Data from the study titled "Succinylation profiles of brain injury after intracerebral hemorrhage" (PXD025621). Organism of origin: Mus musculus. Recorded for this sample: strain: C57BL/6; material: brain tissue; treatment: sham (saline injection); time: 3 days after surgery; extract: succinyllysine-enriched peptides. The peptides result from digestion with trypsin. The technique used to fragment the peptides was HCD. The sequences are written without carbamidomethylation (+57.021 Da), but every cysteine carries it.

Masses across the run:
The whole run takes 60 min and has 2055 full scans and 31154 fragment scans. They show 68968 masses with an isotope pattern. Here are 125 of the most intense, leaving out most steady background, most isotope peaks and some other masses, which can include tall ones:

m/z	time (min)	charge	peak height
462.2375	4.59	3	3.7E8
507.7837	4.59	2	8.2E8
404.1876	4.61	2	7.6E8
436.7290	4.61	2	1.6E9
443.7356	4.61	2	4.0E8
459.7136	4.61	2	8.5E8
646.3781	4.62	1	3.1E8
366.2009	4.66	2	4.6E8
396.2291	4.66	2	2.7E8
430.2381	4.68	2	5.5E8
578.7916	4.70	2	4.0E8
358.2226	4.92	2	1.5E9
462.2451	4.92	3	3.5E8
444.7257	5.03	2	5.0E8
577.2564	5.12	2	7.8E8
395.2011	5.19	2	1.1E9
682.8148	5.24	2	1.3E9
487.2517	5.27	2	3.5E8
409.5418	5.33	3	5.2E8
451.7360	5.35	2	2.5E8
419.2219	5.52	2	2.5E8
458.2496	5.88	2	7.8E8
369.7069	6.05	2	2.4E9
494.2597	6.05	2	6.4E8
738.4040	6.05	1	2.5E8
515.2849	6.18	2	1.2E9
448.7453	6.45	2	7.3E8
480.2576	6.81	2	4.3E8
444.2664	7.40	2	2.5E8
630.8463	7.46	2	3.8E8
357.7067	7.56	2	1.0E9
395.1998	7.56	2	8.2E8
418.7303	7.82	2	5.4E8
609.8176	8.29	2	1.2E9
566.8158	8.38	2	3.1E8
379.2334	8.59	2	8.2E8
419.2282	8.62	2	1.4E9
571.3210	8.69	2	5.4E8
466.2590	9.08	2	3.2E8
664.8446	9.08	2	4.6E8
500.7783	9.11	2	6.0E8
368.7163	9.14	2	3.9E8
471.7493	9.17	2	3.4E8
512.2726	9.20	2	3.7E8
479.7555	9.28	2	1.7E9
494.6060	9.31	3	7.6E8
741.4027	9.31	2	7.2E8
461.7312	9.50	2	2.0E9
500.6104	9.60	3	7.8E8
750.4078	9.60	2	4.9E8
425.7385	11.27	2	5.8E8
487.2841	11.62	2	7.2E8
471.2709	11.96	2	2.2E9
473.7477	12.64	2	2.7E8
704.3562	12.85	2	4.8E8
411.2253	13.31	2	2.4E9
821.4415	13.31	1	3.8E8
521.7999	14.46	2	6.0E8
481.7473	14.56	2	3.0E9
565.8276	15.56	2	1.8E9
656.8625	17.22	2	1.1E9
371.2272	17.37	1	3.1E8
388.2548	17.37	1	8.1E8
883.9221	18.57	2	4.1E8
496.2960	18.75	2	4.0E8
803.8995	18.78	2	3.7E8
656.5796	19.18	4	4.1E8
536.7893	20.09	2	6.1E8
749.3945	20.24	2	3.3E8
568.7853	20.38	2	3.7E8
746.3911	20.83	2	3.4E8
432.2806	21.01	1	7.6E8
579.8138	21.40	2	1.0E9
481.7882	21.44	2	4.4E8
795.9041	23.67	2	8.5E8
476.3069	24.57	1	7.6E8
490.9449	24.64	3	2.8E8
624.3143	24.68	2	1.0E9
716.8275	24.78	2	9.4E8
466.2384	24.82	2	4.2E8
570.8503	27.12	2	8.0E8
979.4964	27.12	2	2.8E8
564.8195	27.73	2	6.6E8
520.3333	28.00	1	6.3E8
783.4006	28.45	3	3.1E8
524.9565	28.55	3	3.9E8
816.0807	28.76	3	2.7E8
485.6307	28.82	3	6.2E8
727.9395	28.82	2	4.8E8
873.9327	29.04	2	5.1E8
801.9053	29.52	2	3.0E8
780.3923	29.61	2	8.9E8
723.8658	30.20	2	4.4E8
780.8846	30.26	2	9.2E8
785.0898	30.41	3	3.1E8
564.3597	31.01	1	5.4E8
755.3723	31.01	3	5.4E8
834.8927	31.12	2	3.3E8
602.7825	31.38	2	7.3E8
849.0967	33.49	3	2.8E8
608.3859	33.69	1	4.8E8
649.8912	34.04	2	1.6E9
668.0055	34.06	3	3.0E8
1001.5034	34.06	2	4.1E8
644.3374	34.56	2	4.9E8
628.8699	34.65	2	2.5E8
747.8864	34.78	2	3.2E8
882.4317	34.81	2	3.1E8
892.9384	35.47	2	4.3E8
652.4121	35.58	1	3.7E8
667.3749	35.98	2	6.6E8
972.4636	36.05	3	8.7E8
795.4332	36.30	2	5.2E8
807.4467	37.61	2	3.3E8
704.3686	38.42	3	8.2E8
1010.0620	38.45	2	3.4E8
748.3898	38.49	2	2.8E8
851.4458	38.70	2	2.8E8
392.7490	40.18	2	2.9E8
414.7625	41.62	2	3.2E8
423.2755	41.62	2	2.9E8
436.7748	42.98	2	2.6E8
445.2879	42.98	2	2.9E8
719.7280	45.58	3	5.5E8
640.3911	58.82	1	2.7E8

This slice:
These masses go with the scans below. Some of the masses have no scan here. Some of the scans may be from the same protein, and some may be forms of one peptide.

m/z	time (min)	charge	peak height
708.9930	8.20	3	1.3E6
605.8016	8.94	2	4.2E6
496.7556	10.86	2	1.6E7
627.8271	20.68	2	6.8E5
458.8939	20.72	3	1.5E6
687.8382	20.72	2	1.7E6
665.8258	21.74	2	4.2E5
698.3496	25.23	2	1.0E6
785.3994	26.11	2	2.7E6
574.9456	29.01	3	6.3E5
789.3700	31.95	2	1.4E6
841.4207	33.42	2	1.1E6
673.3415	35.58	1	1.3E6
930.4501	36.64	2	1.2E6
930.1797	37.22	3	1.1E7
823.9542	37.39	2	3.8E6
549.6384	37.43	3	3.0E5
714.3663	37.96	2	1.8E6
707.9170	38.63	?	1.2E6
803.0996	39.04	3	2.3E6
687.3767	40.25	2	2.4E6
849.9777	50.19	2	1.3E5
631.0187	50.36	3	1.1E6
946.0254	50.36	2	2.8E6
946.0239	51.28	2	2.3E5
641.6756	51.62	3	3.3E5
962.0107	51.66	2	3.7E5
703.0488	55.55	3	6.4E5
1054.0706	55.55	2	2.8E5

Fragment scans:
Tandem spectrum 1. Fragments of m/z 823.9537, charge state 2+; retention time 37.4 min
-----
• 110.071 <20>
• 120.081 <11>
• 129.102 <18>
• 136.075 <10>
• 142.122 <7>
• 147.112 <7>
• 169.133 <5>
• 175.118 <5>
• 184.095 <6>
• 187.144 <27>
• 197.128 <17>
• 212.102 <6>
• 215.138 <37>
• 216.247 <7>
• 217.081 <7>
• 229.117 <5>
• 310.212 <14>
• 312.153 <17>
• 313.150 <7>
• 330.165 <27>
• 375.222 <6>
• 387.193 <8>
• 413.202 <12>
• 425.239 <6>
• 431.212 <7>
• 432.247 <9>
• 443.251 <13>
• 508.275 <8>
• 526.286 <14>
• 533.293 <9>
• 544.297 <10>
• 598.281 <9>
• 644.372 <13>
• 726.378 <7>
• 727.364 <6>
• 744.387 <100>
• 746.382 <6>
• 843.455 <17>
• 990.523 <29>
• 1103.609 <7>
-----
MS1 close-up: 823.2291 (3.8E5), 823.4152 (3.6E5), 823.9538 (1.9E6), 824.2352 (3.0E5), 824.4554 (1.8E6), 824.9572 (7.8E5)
Best candidate: LTLDTIFVPNTGK(succ)K
Estimated confidence: firm
Alternatives: none in contention
Protein: Non-selective voltage-gated ion channel VDAC3 (Vdac3, Q60931)
Ion assignments: y1 147.112 | y2 375.222 | y3 432.247 | y4 533.293 | y6 744.387 | y7 843.455 | y8 990.523 | y9 1103.609 | b2 215.138 | b4 443.251 | b5 544.297 | y1-H2O 129.102 | y6-H2O 726.378 | y6-NH3 727.364 | b2-H2O 197.128 | b3-H2O 310.212 | b4-H2O 425.239 | b5-H2O 526.286 | a2 187.144 | int(PN) 212.102 | int(DT) 217.081 | int(LD) 229.117 | int(TLD-H2O) 312.153 | int(PNT) 313.150 | int(TLD) 330.165 | int(TLDT) 431.212 | int(PNTGK(succ)) 598.281 | immonium F 120.081

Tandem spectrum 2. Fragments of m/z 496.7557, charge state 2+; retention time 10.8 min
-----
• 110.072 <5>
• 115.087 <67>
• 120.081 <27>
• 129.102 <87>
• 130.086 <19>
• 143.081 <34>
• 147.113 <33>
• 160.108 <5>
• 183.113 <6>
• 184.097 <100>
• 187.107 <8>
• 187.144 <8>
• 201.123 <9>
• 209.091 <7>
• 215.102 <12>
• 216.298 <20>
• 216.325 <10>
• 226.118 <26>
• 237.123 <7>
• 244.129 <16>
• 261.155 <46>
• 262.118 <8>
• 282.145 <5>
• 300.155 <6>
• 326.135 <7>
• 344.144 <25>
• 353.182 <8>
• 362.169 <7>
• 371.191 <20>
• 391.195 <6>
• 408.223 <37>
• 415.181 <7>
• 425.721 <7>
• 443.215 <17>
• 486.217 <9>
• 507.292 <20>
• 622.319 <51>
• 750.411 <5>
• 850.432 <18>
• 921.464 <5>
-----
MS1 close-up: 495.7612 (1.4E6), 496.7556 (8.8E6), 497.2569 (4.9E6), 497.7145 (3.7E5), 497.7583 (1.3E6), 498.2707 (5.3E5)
Best candidate: AAK(succ)DVFNK
Estimated confidence: firm
Alternatives: none in contention
Protein: Non-selective voltage-gated ion channel VDAC3 (Vdac3, Q60931)
Ion assignments: y1 147.113 | y2 261.155 | y3 408.223 | y4 507.292 | y5 622.319 | y6 850.432 | y6²⁺ 425.721 | y7 921.464 | b2 143.081 | b3 371.191 | b4 486.217 | y1-H2O 129.102 | y1-NH3 130.086 | y2-NH3 244.129 | y3-NH3 391.195 | b3-H2O 353.182 | a2 115.087 | int(DV-CO) 187.107 | int(DV) 215.102 | int(FN) 262.118 | int(AK(succ)) 300.155 | int(K(succ)D) 344.144 | int(DVF) 362.169 | int(AK(succ)D) 415.181 | int(K(succ)DV) 443.215 | immonium F 120.081

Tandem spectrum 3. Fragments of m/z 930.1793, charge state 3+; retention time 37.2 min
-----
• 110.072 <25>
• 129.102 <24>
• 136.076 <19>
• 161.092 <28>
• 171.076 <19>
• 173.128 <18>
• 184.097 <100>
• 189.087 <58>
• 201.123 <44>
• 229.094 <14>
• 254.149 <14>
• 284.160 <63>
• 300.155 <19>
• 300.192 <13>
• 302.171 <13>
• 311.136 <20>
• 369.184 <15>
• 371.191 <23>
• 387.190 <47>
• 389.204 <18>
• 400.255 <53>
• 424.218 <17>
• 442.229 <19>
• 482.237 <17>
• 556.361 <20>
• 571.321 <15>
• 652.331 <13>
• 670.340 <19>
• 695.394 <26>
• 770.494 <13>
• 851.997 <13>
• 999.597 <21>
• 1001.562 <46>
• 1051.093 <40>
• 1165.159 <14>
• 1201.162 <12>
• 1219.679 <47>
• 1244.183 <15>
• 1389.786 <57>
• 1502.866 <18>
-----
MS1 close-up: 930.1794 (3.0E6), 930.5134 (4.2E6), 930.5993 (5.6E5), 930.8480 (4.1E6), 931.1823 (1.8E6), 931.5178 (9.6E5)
Best candidate: TSLSAK(succ)VNNASLIGLGYTQTLRPGVK
Estimated confidence: firm
Alternatives: none in contention
Protein: Non-selective voltage-gated ion channel VDAC3 (Vdac3, Q60931)
Ion assignments: y4 400.255 | y5 556.361 | y7 770.494 | y9 999.597 | y11 1219.679 | y13 1389.786 | y13²⁺ 695.394 | y14 1502.866 | y16²⁺ 851.997 | y19²⁺ 1001.562 | y20²⁺ 1051.093 | y21²⁺ 1165.159 | y23²⁺ 1244.183 | b2 189.087 | b3 302.171 | b4 389.204 | y1-H2O 129.102 | b2-H2O 171.076 | b3-H2O 284.160 | b4-H2O 371.191 | b5-H2O 442.229 | b6-H2O 670.340 | a2 161.092 | int(SL-CO) 173.128 | int(SL) 201.123 | int(NN) 229.094 | int(PGV) 254.149 | int(AK(succ)) 300.155 | int(SAK(succ)) 387.190 | immonium Y 136.076

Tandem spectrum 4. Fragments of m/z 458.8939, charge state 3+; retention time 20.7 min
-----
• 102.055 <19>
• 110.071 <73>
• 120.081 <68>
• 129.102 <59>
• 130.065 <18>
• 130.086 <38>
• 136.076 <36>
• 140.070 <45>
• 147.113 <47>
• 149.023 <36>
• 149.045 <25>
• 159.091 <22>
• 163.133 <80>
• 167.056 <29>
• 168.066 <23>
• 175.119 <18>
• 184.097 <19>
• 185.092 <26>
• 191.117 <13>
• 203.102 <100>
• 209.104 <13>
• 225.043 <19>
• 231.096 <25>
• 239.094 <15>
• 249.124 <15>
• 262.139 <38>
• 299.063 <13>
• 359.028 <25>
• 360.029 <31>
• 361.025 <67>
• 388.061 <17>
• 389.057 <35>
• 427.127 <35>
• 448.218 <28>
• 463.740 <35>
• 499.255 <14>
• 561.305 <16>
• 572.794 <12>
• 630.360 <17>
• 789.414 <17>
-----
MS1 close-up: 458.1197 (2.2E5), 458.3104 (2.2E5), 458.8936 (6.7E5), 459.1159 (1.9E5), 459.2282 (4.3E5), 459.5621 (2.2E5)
Best candidate: TEFAHK(succ)IWDK
Estimated confidence: firm
Alternatives: none in contention
Protein: Leucine-rich PPR motif-containing protein, mitochondrial (Lrpprc, Q6PB66)
Ion assignments: y1 147.113 | y2 262.139 | y3 448.218 | y4 561.305 | y5 789.414 | y6²⁺ 463.740 | y7²⁺ 499.255 | y8²⁺ 572.794 | b2 231.096 | y1-H2O 129.102 | y1-NH3 130.086 | a2 203.102 | int(AH) 209.104 | immonium E 102.055 | immonium H 110.071 | immonium F 120.081 | immonium W 159.091

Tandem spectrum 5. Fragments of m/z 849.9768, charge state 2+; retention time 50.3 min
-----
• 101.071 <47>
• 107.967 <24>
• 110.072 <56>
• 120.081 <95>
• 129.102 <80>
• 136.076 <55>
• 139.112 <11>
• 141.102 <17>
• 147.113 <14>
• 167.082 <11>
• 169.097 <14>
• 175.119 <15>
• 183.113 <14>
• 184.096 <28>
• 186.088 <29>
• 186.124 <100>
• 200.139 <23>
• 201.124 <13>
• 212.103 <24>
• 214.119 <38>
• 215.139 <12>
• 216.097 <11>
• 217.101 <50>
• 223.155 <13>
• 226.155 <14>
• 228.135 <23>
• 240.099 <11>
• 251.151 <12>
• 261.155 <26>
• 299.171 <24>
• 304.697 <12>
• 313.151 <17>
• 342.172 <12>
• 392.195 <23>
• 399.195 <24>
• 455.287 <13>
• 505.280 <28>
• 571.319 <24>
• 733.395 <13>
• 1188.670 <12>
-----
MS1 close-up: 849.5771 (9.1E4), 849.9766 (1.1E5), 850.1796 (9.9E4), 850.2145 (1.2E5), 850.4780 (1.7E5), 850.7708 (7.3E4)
Best candidate: NVQGIIDILK(succ)IMNK
Estimated confidence: firm
Alternatives: none in contention
Protein: Leucine-rich PPR motif-containing protein, mitochondrial (Lrpprc, Q6PB66)
Ion assignments: y1 147.113 | y2 261.155 | y3 392.195 | y4 505.280 | y5 733.395 | b2 214.119 | b3 342.172 | b4 399.195 | y1-H2O 129.102 | a2 186.124 | int(QGI) 299.171 | int(ILK(succ)) 455.287 | immonium Q 101.071

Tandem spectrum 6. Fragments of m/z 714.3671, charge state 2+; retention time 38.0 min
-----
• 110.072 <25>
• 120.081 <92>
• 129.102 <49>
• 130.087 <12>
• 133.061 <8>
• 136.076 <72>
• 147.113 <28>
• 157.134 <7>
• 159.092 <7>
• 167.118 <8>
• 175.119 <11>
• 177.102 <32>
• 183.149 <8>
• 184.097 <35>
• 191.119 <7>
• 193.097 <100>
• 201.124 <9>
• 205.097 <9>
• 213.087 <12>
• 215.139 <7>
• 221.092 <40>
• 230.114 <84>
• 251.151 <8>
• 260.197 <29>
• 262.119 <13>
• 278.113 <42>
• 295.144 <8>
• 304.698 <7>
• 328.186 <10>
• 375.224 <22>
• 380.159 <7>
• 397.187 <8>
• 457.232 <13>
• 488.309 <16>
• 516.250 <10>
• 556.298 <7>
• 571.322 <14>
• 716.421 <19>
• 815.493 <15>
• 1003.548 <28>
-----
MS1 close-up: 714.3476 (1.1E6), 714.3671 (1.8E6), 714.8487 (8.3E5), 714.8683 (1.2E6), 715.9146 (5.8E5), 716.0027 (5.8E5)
Best candidate: GYGFGMVK(succ)IDLK
Estimated confidence: firm
Alternatives: none in contention
Protein: Non-selective voltage-gated ion channel VDAC3 (Vdac3, Q60931)
Ion assignments: y1 147.113 | y2 260.197 | y3 375.224 | y4 488.309 | y5 716.421 | y6 815.493 | y8 1003.548 | b2 221.092 | b3 278.113 | y1-H2O 129.102 | y1-NH3 130.087 | a2 193.097 | int(GF-CO) 177.102 | int(GF) 205.097 | int(GFG) 262.119 | int(VK(succ)) 328.186 | int(K(succ)ID) 457.232 | int(GMVK(succ)) 516.250 | int(VK(succ)ID) 556.298 | immonium F 120.081 | immonium Y 136.076

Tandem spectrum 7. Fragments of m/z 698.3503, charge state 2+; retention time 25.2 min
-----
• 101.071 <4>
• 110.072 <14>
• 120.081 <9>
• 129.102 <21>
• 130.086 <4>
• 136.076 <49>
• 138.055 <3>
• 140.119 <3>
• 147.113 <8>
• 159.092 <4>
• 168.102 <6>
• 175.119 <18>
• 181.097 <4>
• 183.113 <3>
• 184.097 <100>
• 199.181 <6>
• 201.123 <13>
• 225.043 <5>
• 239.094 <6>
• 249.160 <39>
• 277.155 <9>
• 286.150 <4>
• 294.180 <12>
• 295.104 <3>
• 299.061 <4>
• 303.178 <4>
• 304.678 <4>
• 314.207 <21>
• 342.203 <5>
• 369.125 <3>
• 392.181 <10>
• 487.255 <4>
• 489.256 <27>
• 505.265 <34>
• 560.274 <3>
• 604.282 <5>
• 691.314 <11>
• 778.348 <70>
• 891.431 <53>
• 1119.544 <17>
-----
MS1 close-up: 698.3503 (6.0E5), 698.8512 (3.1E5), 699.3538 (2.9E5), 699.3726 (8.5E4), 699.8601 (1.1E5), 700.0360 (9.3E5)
Best candidate: LYK(succ)ISSDWQR
Estimated confidence: firm
Alternatives: none in contention
Protein: Leucine-rich PPR motif-containing protein, mitochondrial (Lrpprc, Q6PB66)
Ion assignments: y1 175.119 | y2 303.178 | y3 489.256 | y4 604.282 | y5 691.314 | y6 778.348 | y7 891.431 | y8 1119.544 | y8²⁺ 560.274 | b2 277.155 | b3 505.265 | y2-NH3 286.150 | b3-H2O 487.255 | a2 249.160 | int(IS-H2O) 183.113 | int(IS) 201.123 | int(K(succ)I-CO) 314.207 | int(K(succ)I) 342.203 | int(YK(succ)) 392.181 | immonium Q 101.071 | immonium Y 136.076 | immonium W 159.092

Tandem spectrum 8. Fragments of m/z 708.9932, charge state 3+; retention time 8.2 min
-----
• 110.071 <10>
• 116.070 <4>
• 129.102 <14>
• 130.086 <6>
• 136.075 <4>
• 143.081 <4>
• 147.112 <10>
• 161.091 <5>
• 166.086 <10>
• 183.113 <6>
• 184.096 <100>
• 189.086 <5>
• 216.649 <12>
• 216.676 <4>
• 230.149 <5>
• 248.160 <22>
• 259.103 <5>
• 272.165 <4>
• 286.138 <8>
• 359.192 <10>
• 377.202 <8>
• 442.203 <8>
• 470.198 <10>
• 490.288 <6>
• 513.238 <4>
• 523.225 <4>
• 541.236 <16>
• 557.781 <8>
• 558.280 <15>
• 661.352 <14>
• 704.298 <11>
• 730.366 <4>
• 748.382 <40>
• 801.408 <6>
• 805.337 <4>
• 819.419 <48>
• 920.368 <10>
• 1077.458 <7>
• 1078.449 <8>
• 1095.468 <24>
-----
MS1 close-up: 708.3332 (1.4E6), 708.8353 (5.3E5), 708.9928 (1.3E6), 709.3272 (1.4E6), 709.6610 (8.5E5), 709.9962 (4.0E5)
Best candidate: STSGHAYTDTGK(succ)ASGNLETK
Estimated confidence: good
Alternatives: none in contention
Protein: Non-selective voltage-gated ion channel VDAC3 (Vdac3, Q60931)
Ion assignments: y1 147.112 | y2 248.160 | y3 377.202 | y4 490.288 | y6 661.352 | y7 748.382 | y8 819.419 | b2 189.086 | b5 470.198 | b6 541.236 | b7 704.298 | b9 920.368 | b11 1078.449 | y1-H2O 129.102 | y1-NH3 130.086 | y2-H2O 230.149 | y2-NH3²⁺ 116.070 | y3-H2O 359.192 | y7-H2O 730.366 | y8-H2O 801.408 | b6-H2O 523.225 | a2 161.091 | a5 442.203 | a6 513.238 | int(SGN) 259.103 | int(GK(succ)) 286.138 | immonium H 110.071 | immonium Y 136.075

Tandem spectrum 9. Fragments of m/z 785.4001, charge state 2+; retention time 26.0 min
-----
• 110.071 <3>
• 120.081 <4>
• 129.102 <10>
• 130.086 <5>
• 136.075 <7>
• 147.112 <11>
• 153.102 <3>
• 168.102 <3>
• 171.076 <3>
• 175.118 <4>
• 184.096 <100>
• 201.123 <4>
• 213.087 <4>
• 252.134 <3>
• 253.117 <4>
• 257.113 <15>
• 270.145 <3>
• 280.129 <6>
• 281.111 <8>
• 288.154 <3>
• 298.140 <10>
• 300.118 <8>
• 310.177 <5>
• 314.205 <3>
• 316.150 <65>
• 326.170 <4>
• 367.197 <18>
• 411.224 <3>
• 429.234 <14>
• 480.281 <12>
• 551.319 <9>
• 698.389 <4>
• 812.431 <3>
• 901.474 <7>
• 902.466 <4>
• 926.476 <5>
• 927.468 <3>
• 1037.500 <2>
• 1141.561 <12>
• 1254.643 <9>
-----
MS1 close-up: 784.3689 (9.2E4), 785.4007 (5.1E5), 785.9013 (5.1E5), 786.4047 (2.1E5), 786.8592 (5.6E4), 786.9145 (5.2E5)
Best candidate: SK(succ)LSQNNFALGYK
Estimated confidence: firm
Alternatives: none in contention
Protein: Non-selective voltage-gated ion channel VDAC3 (Vdac3, Q60931)
Ion assignments: y1 147.112 | y2 310.177 | y3 367.197 | y4 480.281 | y5 551.319 | y6 698.389 | y7 812.431 | y8 926.476 | y10 1141.561 | y11 1254.643 | b2 316.150 | b3 429.234 | y1-H2O 129.102 | y1-NH3 130.086 | y9-NH3 1037.500 | b2-H2O 298.140 | b3-H2O 411.224 | a2 288.154 | int(LS) 201.123 | immonium F 120.081 | immonium Y 136.075

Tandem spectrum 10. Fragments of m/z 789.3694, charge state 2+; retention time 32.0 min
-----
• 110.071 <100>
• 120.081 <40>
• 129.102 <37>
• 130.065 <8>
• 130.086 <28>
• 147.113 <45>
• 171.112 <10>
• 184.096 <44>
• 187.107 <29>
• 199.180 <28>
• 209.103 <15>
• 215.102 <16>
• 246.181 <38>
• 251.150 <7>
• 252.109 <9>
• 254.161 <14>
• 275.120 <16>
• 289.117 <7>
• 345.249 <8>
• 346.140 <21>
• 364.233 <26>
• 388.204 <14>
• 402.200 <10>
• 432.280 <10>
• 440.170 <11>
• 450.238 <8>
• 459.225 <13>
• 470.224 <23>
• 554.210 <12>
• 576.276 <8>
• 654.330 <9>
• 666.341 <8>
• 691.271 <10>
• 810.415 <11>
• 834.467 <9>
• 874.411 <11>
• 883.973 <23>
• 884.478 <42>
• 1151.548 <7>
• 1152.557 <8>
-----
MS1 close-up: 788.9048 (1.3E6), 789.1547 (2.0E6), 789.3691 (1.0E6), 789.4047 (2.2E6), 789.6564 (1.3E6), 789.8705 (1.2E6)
Best candidate: DVFNK(succ)GYGFGM(ox)VK
Estimated confidence: firm
Alternatives: none in contention
Protein: Non-selective voltage-gated ion channel VDAC3 (Vdac3, Q60931)
Ion assignments: y1 147.113 | y2 246.181 | y4 450.238 | y6 654.330 | y8 874.411 | b2 215.102 | y1-H2O 129.102 | y1-NH3 130.086 | y8-CH4SO 810.415 | a2 187.107 | immonium F 120.081

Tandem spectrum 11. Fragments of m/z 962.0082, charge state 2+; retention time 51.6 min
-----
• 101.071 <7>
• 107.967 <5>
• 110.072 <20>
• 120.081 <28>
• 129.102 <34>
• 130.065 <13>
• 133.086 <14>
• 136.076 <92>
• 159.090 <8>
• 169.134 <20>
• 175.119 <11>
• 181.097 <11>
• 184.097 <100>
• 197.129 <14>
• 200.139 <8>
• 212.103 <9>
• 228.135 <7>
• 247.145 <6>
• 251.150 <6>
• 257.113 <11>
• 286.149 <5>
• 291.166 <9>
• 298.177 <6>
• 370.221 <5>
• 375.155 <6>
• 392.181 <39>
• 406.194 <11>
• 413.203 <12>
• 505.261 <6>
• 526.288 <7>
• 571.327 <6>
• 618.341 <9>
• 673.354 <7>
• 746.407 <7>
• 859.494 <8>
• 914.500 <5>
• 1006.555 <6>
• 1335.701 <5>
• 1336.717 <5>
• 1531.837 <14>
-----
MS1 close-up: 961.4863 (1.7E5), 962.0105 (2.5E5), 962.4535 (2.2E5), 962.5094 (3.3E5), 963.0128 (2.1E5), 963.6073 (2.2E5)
Best candidate: YK(succ)PVTDLFLQLVDSGK
Estimated confidence: good
Alternatives: none in contention
Protein: Leucine-rich PPR motif-containing protein, mitochondrial (Lrpprc, Q6PB66)
Ion assignments: y3 291.166 | y4 406.194 | y5 505.261 | y6 618.341 | y7 746.407 | y8 859.494 | y9 1006.555 | y12 1335.701 | y14 1531.837 | b2 392.181 | y1-H2O 129.102 | b2-NH3 375.155 | int(PV-CO) 169.134 | int(PV) 197.129 | int(PVT) 298.177 | int(PVTD) 413.203 | int(K(succ)PVT) 526.288 | int(PVTDLF) 673.354 | immonium Q 101.071 | immonium F 120.081 | immonium Y 136.076

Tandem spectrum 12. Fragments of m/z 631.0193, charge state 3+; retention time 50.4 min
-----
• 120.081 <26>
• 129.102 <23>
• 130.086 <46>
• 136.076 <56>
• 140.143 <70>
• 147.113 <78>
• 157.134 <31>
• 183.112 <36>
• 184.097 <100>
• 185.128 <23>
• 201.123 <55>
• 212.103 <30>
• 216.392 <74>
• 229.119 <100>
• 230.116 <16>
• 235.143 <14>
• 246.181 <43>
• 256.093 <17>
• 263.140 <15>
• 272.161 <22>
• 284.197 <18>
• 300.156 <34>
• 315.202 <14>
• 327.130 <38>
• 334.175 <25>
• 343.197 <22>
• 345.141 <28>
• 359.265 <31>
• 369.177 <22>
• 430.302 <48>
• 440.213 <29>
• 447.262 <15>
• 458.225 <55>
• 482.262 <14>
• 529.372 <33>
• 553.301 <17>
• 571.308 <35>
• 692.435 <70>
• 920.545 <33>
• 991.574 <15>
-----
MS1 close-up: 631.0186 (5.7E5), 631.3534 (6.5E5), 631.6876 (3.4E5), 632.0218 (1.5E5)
Best candidate: LDASAILDTAK(succ)YVALVK
Estimated confidence: firm
Alternatives: none in contention
Protein: Leucine-rich PPR motif-containing protein, mitochondrial (Lrpprc, Q6PB66)
Ion assignments: y1 147.113 | y2 246.181 | y3 359.265 | y4 430.302 | y5 529.372 | y6 692.435 | y7 920.545 | y8 991.574 | b2 229.119 | b3 300.156 | b5 458.225 | b6 571.308 | y1-H2O 129.102 | y1-NH3 130.086 | b4-H2O 369.177 | b5-H2O 440.213 | b6-H2O 553.301 | a2 201.123 | a3 272.161 | int(AI-CO) 157.134 | int(AI) 185.128 | int(YV-CO) 235.143 | int(YV) 263.140 | int(VAL) 284.197 | int(YVA) 334.175 | int(ASAI) 343.197 | int(DASA) 345.141 | int(YVAL) 447.262 | immonium Y 136.076

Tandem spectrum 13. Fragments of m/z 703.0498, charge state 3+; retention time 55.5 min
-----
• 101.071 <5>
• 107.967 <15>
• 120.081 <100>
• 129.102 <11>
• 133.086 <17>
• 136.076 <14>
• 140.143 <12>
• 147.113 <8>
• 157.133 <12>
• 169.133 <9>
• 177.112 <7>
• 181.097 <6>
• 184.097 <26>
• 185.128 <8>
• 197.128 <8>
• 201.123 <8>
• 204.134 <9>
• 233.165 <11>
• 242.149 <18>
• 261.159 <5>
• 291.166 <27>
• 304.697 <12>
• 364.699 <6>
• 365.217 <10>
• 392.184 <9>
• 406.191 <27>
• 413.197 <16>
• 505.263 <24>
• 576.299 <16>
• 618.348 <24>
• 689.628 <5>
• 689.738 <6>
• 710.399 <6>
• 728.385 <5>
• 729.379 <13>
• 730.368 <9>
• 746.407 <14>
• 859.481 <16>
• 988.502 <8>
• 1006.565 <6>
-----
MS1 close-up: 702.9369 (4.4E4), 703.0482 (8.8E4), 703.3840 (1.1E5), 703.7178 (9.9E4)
Against scan 11, the neutral mass is about 184.13 Da heavier. Recurring here: that scan's y3, y4, y5, y6, y7, y8 and y9. Shifted by that mass: scan 11's b2 to 576.299 (b4 here).
Best candidate: ALYK(succ)PVTDLFLQLVDSGK
Estimated confidence: good
Alternatives: none in contention
Protein: Leucine-rich PPR motif-containing protein, mitochondrial (Lrpprc, Q6PB66)
Ion assignments: y1 147.113 | y2 204.134 | y3 291.166 | y4 406.191 | y5 505.263 | y6 618.348 | y7 746.407 | y8 859.481 | y9 1006.565 | b2 185.128 | b4 576.299 | b8 988.502 | y1-H2O 129.102 | y7-H2O 728.385 | y7-NH3 729.379 | y7-H2O²⁺ 364.699 | a2 157.133 | int(PV-CO) 169.133 | int(PV) 197.128 | int(VT) 201.123 | int(LF-CO) 233.165 | int(LQ) 242.149 | int(LF) 261.159 | int(YK(succ)) 392.184 | immonium Q 101.071 | immonium F 120.081 | immonium Y 136.076

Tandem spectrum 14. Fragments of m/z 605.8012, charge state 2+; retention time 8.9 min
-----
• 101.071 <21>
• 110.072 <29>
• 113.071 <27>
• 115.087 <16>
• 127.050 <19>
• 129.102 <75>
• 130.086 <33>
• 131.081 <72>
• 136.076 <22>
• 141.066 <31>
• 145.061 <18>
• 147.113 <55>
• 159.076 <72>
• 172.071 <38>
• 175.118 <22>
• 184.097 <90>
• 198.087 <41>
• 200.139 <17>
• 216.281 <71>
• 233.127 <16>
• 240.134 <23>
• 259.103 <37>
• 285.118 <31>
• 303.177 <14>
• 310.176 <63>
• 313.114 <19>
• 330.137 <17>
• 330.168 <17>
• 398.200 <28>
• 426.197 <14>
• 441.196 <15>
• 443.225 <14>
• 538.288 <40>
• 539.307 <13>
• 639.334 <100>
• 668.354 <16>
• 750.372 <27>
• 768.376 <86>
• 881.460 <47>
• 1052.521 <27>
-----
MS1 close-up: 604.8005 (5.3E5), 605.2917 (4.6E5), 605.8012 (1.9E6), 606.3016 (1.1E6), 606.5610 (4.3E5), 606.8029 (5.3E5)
Best candidate: ASGNLETK(succ)YK
Estimated confidence: firm
Alternatives: none in contention
Protein: Non-selective voltage-gated ion channel VDAC3 (Vdac3, Q60931)
Ion assignments: y1 147.113 | y2 310.176 | y3 538.288 | y4 639.334 | y5 768.376 | y6 881.460 | y8 1052.521 | b2 159.076 | b4 330.137 | b5 443.225 | y1-H2O 129.102 | y1-NH3 130.086 | y5-H2O 750.372 | b2-H2O 141.066 | b3-H2O 198.087 | b4-NH3 313.114 | b5-NH3 426.197 | a2 131.081 | int(SG-H2O) 127.050 | int(SG) 145.061 | int(GN) 172.071 | int(SGN) 259.103 | int(TK(succ)) 330.168 | immonium Y 136.076

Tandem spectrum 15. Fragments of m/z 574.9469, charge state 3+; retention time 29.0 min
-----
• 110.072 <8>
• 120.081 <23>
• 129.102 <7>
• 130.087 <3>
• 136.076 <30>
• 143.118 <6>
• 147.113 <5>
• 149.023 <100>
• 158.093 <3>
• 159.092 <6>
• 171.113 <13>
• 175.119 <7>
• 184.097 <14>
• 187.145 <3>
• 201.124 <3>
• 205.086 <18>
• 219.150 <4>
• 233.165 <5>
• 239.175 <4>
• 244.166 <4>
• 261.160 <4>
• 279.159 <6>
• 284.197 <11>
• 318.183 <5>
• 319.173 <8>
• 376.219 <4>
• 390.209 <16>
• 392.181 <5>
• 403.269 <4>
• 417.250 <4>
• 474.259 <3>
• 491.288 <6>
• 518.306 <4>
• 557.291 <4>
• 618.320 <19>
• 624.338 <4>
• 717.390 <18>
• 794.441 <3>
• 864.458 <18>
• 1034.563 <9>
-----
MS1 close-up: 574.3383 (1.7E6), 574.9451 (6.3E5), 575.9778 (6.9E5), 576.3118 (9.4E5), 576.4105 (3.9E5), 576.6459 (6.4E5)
Best candidate: YK(succ)VCNYGLTFTQK at M+1
Estimated confidence: tentative
Alternatives: none in contention
Protein: Non-selective voltage-gated ion channel VDAC3 (Vdac3, Q60931), if the peptide is right
Ion assignments: y1 147.113 | y3 376.219 | y5 624.338 | y7 794.441 | b2 392.181 | y1-H2O 129.102 | y1-NH3 130.087 | immonium F 120.081 | immonium Y 136.076

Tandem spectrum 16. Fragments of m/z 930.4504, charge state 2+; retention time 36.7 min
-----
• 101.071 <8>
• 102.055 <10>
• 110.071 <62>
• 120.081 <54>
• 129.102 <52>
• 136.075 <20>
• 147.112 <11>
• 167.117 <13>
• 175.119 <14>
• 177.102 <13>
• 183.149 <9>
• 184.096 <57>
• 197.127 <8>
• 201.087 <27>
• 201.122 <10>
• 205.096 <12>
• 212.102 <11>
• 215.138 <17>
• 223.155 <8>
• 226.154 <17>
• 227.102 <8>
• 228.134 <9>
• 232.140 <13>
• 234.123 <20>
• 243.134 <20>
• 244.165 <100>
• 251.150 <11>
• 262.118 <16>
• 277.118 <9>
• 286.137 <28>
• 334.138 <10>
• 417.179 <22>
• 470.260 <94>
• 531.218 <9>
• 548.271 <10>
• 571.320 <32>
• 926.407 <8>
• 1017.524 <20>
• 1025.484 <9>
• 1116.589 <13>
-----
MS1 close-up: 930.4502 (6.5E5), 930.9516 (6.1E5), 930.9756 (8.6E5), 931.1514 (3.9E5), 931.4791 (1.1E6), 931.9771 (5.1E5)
Best candidate: NFNAGGHK(succ)VGLGFELEA
Estimated confidence: tentative
Alternatives: none in contention
Protein: Non-selective voltage-gated ion channel VDAC3 (Vdac3, Q60931), if the peptide is right
Ion assignments: b2 262.118 | b8 926.407 | b9 1025.484 | y2-H2O 201.087 | a2 234.123 | int(GLG) 228.134 | int(GFE) 334.138 | immonium E 102.055 | immonium H 110.071 | immonium F 120.081

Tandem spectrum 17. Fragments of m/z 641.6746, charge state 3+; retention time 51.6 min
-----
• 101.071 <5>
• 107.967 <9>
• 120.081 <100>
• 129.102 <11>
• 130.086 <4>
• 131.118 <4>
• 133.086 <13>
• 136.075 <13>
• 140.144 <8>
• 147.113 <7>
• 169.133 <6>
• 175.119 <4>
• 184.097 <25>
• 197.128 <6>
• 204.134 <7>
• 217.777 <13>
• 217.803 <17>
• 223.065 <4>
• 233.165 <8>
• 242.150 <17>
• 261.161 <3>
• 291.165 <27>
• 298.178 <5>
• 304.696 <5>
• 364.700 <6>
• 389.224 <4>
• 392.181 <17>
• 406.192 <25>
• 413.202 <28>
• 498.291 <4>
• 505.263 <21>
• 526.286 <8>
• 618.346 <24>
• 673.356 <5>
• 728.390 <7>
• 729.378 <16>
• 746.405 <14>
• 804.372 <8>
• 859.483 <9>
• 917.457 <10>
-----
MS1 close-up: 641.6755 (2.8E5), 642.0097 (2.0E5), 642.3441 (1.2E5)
The same neutral mass as scan 11, in a different charge state and at about the same time. Shared peaks include that scan's b2, y3, y4, y5, y6, y7 and y8.
Best candidate: YK(succ)PVTDLFLQLVDSGK
Estimated confidence: good
Alternatives: none in contention
Protein: Leucine-rich PPR motif-containing protein, mitochondrial (Lrpprc, Q6PB66)
Ion assignments: y1 147.113 | y2 204.134 | y3 291.165 | y4 406.192 | y5 505.263 | y6 618.346 | y7 746.405 | y8 859.483 | b2 392.181 | b6 804.372 | b7 917.457 | y1-H2O 129.102 | y1-NH3 130.086 | y7-H2O 728.390 | y7-NH3 729.378 | y7-H2O²⁺ 364.700 | int(PV-CO) 169.133 | int(PV) 197.128 | int(LF-CO) 233.165 | int(LQ) 242.150 | int(LF) 261.161 | int(PVT) 298.178 | int(PVTD) 413.202 | int(K(succ)PVT) 526.286 | int(PVTDLF) 673.356 | immonium Q 101.071 | immonium F 120.081 | immonium Y 136.075

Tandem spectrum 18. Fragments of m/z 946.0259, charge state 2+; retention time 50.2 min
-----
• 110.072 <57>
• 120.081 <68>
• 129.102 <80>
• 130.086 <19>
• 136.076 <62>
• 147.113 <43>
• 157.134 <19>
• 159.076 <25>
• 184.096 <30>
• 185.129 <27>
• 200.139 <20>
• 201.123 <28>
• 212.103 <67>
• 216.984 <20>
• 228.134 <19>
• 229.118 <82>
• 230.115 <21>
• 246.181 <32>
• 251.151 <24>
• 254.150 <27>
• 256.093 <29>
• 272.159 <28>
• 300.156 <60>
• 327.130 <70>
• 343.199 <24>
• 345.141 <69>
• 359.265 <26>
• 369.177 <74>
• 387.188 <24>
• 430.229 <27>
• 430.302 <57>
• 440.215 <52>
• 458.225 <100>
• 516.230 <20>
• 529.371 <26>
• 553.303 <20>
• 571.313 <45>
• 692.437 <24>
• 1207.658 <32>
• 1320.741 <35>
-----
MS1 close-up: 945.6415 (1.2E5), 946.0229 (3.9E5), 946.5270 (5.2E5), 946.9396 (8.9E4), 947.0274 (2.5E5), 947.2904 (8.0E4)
The same neutral mass as scan 12, at another charge and at about the same time. The peaks in common include scan 12's b5, b6, y1, y2, y3, y4, y5 and y6.
Best candidate: LDASAILDTAK(succ)YVALVK
Estimated confidence: firm
Alternatives: none in contention
Protein: Leucine-rich PPR motif-containing protein, mitochondrial (Lrpprc, Q6PB66)
Ion assignments: y1 147.113 | y2 246.181 | y3 359.265 | y4 430.302 | y5 529.371 | y6 692.437 | y10 1207.658 | y11 1320.741 | b2 229.118 | b3 300.156 | b4 387.188 | b5 458.225 | b6 571.313 | y1-H2O 129.102 | y1-NH3 130.086 | b4-H2O 369.177 | b5-H2O 440.215 | b6-H2O 553.303 | a2 201.123 | a3 272.159 | a5 430.229 | int(AI-CO) 157.134 | int(AS) 159.076 | int(AI) 185.129 | int(ASA-H2O) 212.103 | int(ASA) 230.115 | int(ASAI) 343.199 | int(DASA) 345.141 | int(DTAK(succ)) 516.230 | immonium Y 136.076

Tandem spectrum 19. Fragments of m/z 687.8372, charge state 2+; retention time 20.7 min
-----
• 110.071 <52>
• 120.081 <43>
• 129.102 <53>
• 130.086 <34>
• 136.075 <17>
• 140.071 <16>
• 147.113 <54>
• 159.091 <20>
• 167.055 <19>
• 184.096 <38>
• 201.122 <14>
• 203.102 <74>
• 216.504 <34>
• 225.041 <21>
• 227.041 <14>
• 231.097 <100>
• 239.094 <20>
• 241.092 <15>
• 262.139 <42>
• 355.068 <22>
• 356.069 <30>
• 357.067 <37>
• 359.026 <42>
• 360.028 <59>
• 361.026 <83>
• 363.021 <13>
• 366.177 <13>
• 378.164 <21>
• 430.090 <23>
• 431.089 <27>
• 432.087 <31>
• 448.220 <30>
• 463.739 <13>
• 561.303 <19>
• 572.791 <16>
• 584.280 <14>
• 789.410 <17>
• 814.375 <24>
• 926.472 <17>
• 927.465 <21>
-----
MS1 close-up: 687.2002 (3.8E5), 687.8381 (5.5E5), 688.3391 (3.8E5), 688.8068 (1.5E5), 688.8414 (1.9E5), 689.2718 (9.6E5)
The same neutral mass as scan 4, in a different charge state and at about the same time. The peaks in common include that scan's b2, y1, y2, y3, y4, y5, y6²⁺ and y8²⁺.
Best candidate: TEFAHK(succ)IWDK
Estimated confidence: firm
Alternatives: none in contention
Protein: Leucine-rich PPR motif-containing protein, mitochondrial (Lrpprc, Q6PB66)
Ion assignments: y1 147.113 | y2 262.139 | y3 448.220 | y4 561.303 | y5 789.410 | y6 926.472 | y6²⁺ 463.739 | y8²⁺ 572.791 | b2 231.097 | b3 378.164 | b6 814.375 | b7 927.465 | y1-H2O 129.102 | y1-NH3 130.086 | a2 203.102 | int(HK(succ)) 366.177 | int(FAHK(succ)) 584.280 | immonium H 110.071 | immonium F 120.081 | immonium W 159.091

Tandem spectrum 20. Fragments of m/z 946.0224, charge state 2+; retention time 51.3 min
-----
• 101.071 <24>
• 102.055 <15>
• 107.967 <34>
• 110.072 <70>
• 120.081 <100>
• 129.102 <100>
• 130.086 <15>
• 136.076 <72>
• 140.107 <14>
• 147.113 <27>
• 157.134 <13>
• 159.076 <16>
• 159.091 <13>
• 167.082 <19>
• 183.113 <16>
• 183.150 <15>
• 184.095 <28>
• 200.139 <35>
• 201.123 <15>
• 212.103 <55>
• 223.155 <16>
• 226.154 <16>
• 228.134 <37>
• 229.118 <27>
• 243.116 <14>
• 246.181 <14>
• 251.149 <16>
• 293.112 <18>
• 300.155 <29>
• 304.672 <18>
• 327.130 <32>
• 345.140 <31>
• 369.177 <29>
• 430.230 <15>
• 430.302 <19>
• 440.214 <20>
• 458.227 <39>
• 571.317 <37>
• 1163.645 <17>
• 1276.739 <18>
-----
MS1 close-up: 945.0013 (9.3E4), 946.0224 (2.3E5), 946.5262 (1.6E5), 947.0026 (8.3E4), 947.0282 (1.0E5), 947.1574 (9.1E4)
The same neutral mass as scan 12, in a different charge state. Shared peaks include that scan's b2, b3, b5, b6, y1, y2 and y4.
Best candidate: LDASAILDTAK(succ)YVALVK
Estimated confidence: good
Alternatives: none in contention
Protein: Leucine-rich PPR motif-containing protein, mitochondrial (Lrpprc, Q6PB66)
Ion assignments: y1 147.113 | y2 246.181 | y4 430.302 | b2 229.118 | b3 300.155 | b5 458.227 | b6 571.317 | y1-H2O 129.102 | y1-NH3 130.086 | b4-H2O 369.177 | b5-H2O 440.214 | a2 201.123 | a5 430.230 | int(DASA) 345.140 | immonium Y 136.076

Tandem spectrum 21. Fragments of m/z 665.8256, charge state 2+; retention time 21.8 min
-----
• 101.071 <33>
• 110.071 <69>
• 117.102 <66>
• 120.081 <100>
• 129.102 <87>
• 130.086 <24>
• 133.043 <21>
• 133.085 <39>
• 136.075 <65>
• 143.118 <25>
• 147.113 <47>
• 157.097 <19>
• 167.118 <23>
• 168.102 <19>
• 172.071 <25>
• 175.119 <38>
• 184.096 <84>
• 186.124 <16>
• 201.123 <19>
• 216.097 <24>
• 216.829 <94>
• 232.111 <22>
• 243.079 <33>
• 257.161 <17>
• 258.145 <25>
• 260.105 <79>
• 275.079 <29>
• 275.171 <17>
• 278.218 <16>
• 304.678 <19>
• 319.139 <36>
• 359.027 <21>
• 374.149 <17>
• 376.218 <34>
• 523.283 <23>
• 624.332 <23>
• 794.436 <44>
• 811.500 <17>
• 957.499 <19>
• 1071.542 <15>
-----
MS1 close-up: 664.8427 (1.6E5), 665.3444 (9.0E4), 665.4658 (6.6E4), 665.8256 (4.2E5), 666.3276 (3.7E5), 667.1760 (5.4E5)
Best candidate: VCNYGLTFTQK
Estimated confidence: firm
Alternatives: none in contention
Protein: Non-selective voltage-gated ion channel VDAC3 (Vdac3, Q60931)
Ion assignments: y1 147.113 | y2 275.171 | y3 376.218 | y4 523.283 | y5 624.332 | y7 794.436 | y8 957.499 | y9 1071.542 | b2 260.105 | b3 374.149 | y1-H2O 129.102 | y1-NH3 130.086 | y2-H2O 257.161 | y2-NH3 258.145 | a2 232.111 | immonium Q 101.071 | immonium F 120.081 | immonium C(cam) 133.043 | immonium Y 136.075

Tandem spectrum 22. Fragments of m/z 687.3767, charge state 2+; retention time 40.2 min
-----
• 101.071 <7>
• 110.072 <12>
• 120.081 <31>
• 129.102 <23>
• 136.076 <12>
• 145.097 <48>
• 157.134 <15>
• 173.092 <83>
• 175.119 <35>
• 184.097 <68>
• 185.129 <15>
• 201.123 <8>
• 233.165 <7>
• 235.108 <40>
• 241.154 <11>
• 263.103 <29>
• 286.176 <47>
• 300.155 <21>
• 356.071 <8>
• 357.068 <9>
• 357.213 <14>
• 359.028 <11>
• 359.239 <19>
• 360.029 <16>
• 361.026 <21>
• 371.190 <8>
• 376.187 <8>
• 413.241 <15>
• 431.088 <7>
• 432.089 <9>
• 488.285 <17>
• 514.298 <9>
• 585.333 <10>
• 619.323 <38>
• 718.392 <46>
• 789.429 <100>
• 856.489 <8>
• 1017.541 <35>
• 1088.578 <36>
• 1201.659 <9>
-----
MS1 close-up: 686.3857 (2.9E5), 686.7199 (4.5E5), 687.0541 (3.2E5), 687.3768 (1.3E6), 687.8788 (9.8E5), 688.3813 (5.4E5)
Best candidate: TALAK(succ)AVMEALR
Estimated confidence: firm
Alternatives: none in contention
Protein: Leucine-rich PPR motif-containing protein, mitochondrial (Lrpprc, Q6PB66)
Ion assignments: y1 175.119 | y3 359.239 | y4 488.285 | y5 619.323 | y6 718.392 | y7 789.429 | y8 1017.541 | y9 1088.578 | y10 1201.659 | b2 173.092 | b3 286.176 | b4 357.213 | a2 145.097 | int(AL-CO) 157.134 | int(AL) 185.129 | int(AK(succ)) 300.155 | int(AK(succ)A) 371.190 | int(LAK(succ)) 413.241
Further peaks fit a co-eluting peptide: DFLAGGVAAAISKTAVAPIER, 3+, precursor 686.39. Ions: b2 263.103 | b3 376.187 | y4 514.298 | y5 585.333 | y8 856.489

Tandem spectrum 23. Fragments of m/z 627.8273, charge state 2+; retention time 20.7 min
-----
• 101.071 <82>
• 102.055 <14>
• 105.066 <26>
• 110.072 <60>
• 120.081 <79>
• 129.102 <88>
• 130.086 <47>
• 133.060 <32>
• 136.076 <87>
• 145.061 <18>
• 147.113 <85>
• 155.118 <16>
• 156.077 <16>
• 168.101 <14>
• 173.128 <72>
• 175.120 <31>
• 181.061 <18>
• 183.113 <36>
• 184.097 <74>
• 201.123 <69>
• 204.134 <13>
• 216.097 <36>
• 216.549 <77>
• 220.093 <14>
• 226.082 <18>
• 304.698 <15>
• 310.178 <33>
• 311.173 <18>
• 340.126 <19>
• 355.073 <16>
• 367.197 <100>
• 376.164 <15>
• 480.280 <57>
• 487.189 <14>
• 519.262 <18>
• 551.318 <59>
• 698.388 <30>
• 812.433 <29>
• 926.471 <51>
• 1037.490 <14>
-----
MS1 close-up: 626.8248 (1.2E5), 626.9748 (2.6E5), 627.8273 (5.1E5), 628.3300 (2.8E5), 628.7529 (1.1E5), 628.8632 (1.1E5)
Against scan 9, the neutral mass is about 315.15 Da lighter. Recurring here: scan 9's y1, y2, y3, y4, y5, y6, y7 and y8.
Best candidate: LSQNNFALGYK
Estimated confidence: firm
Alternatives: none in contention
Protein: Non-selective voltage-gated ion channel VDAC3 (Vdac3, Q60931)
Ion assignments: y1 147.113 | y2 310.178 | y3 367.197 | y4 480.280 | y5 551.318 | y6 698.388 | y7 812.433 | y8 926.471 | b2 201.123 | y1-H2O 129.102 | y1-NH3 130.086 | y9-NH3 1037.490 | y9-NH3²⁺ 519.262 | b2-H2O 183.113 | b3-H2O 311.173 | a2 173.128 | int(SQ) 216.097 | int(NNF) 376.164 | immonium Q 101.071 | immonium F 120.081 | immonium Y 136.076

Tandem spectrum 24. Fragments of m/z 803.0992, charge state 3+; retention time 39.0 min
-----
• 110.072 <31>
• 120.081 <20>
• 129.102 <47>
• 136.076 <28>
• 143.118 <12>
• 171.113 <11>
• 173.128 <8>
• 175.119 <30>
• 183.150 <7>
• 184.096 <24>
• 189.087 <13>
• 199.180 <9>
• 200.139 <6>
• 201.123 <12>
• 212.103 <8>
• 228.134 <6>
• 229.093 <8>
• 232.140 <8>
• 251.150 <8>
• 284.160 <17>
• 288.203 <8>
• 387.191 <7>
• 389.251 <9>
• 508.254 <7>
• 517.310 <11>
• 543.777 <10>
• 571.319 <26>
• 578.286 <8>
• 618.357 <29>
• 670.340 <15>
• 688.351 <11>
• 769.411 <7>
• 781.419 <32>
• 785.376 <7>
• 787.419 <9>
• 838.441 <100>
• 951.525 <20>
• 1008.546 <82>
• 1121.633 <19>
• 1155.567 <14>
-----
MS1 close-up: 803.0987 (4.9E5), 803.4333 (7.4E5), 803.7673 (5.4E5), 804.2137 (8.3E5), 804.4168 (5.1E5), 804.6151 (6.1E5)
Against scan 3, the neutral mass is about 381.24 Da lighter. The peaks in common include scan 3's b2. Shifted by that mass: scan 3's y5 to 175.119 (y1 here), y7 to 389.251 (y3 here), y9 to 618.357 (y5 here), y11 to 838.441 (y7 here), y13 to 1008.546 (y9 here).
Best candidate: TSLSAK(succ)VNNASLIGLGYTQTLR
Estimated confidence: good
Alternatives: none in contention
Protein: Non-selective voltage-gated ion channel VDAC3 (Vdac3, Q60931)
Ion assignments: y1 175.119 | y2 288.203 | y3 389.251 | y4 517.310 | y5 618.357 | y6 781.419 | y7 838.441 | y8 951.525 | y9 1008.546 | y10 1121.633 | b2 189.087 | b6 688.351 | b7 787.419 | b9²⁺ 508.254 | b10²⁺ 543.777 | b3-H2O 284.160 | b6-H2O 670.340 | b7-H2O 769.411 | b11-H2O 1155.567 | b11-H2O²⁺ 578.286 | int(IG-CO) 143.118 | int(IG) 171.113 | int(SL-CO) 173.128 | int(SL) 201.123 | int(GLG) 228.134 | int(NN) 229.093 | immonium Y 136.076

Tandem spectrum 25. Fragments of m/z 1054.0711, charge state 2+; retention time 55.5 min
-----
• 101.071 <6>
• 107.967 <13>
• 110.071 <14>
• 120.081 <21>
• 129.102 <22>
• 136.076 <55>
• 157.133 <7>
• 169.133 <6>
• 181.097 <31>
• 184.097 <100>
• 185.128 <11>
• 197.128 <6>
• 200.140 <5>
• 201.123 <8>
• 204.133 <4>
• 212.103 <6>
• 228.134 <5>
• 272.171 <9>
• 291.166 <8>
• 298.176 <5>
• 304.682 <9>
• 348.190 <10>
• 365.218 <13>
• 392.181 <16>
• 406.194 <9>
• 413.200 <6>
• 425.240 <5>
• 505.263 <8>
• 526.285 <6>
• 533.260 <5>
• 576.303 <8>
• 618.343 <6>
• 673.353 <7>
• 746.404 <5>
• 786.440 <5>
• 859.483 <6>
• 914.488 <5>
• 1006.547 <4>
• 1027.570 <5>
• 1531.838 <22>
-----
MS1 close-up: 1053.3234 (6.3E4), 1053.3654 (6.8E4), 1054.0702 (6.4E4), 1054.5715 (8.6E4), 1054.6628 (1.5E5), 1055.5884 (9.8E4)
The same neutral mass as scan 13, at another charge and at about the same time. Shared peaks include scan 13's y2, y3, y4, y5, y6, y7, y8 and y9.
Best candidate: ALYK(succ)PVTDLFLQLVDSGK
Estimated confidence: good
Alternatives: none in contention
Protein: Leucine-rich PPR motif-containing protein, mitochondrial (Lrpprc, Q6PB66)
Ion assignments: y2 204.133 | y3 291.166 | y4 406.194 | y5 505.263 | y6 618.343 | y7 746.404 | y8 859.483 | y9 1006.547 | y14 1531.838 | b2 185.128 | b3 348.190 | b4 576.303 | b5 673.353 | y1-H2O 129.102 | a2 157.133 | int(PVT) 298.176 | int(PVTD) 413.200 | int(K(succ)PV) 425.240 | int(K(succ)PVT) 526.285 | immonium Q 101.071 | immonium F 120.081 | immonium Y 136.076

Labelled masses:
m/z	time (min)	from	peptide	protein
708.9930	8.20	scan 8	STSGHAYTDTGK(succ)ASGNLETK	Vdac3
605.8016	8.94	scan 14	ASGNLETK(succ)YK	Vdac3
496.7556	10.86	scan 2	AAK(succ)DVFNK	Vdac3
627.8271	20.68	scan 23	LSQNNFALGYK	Vdac3
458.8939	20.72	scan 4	TEFAHK(succ)IWDK	Lrpprc
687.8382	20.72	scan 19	TEFAHK(succ)IWDK	Lrpprc
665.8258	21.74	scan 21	VCNYGLTFTQK	Vdac3
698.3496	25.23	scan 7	LYK(succ)ISSDWQR	Lrpprc
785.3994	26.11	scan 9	SK(succ)LSQNNFALGYK	Vdac3
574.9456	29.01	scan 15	YK(succ)VCNYGLTFTQK at M+1 (only a guess)	Vdac3, if the peptide is right
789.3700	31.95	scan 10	DVFNK(succ)GYGFGM(ox)VK	Vdac3
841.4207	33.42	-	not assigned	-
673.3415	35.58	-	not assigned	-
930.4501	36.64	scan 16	NFNAGGHK(succ)VGLGFELEA (uncertain)	Vdac3, if the peptide is right
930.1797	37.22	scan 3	TSLSAK(succ)VNNASLIGLGYTQTLRPGVK	Vdac3
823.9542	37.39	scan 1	LTLDTIFVPNTGK(succ)K	Vdac3
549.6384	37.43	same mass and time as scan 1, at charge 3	LTLDTIFVPNTGK(succ)K	Vdac3
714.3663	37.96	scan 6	GYGFGMVK(succ)IDLK	Vdac3
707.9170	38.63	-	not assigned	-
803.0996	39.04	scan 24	TSLSAK(succ)VNNASLIGLGYTQTLR	Vdac3
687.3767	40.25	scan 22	TALAK(succ)AVMEALR	Lrpprc
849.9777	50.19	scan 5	NVQGIIDILK(succ)IMNK	Lrpprc
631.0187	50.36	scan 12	LDASAILDTAK(succ)YVALVK	Lrpprc
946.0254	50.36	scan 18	LDASAILDTAK(succ)YVALVK	Lrpprc
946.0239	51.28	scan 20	LDASAILDTAK(succ)YVALVK	Lrpprc
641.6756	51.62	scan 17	YK(succ)PVTDLFLQLVDSGK	Lrpprc
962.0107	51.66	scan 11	YK(succ)PVTDLFLQLVDSGK	Lrpprc
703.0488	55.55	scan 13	ALYK(succ)PVTDLFLQLVDSGK	Lrpprc
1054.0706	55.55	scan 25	ALYK(succ)PVTDLFLQLVDSGK	Lrpprc

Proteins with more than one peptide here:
- Scans 1, 2, 3, 6, 8, 9, 10, 14, 21, 23 and 24: 11 peptides of Non-selective voltage-gated ion channel VDAC3 (Vdac3, Q60931). These scans cover residues 13-32, 42-74, 97-110, 162-174 and 231-256 of its 283 residues. Scans 15 and 16 may belong here too.
- Scans 4, 5, 7, 11, 12, 13, 17, 18, 19, 20, 22 and 25: 7 peptides of Leucine-rich PPR motif-containing protein, mitochondrial (Lrpprc, Q6PB66). These scans cover residues 142-151, 419-430, 453-466, 739-755, 963-972 and 1247-1264 of its 1392 residues.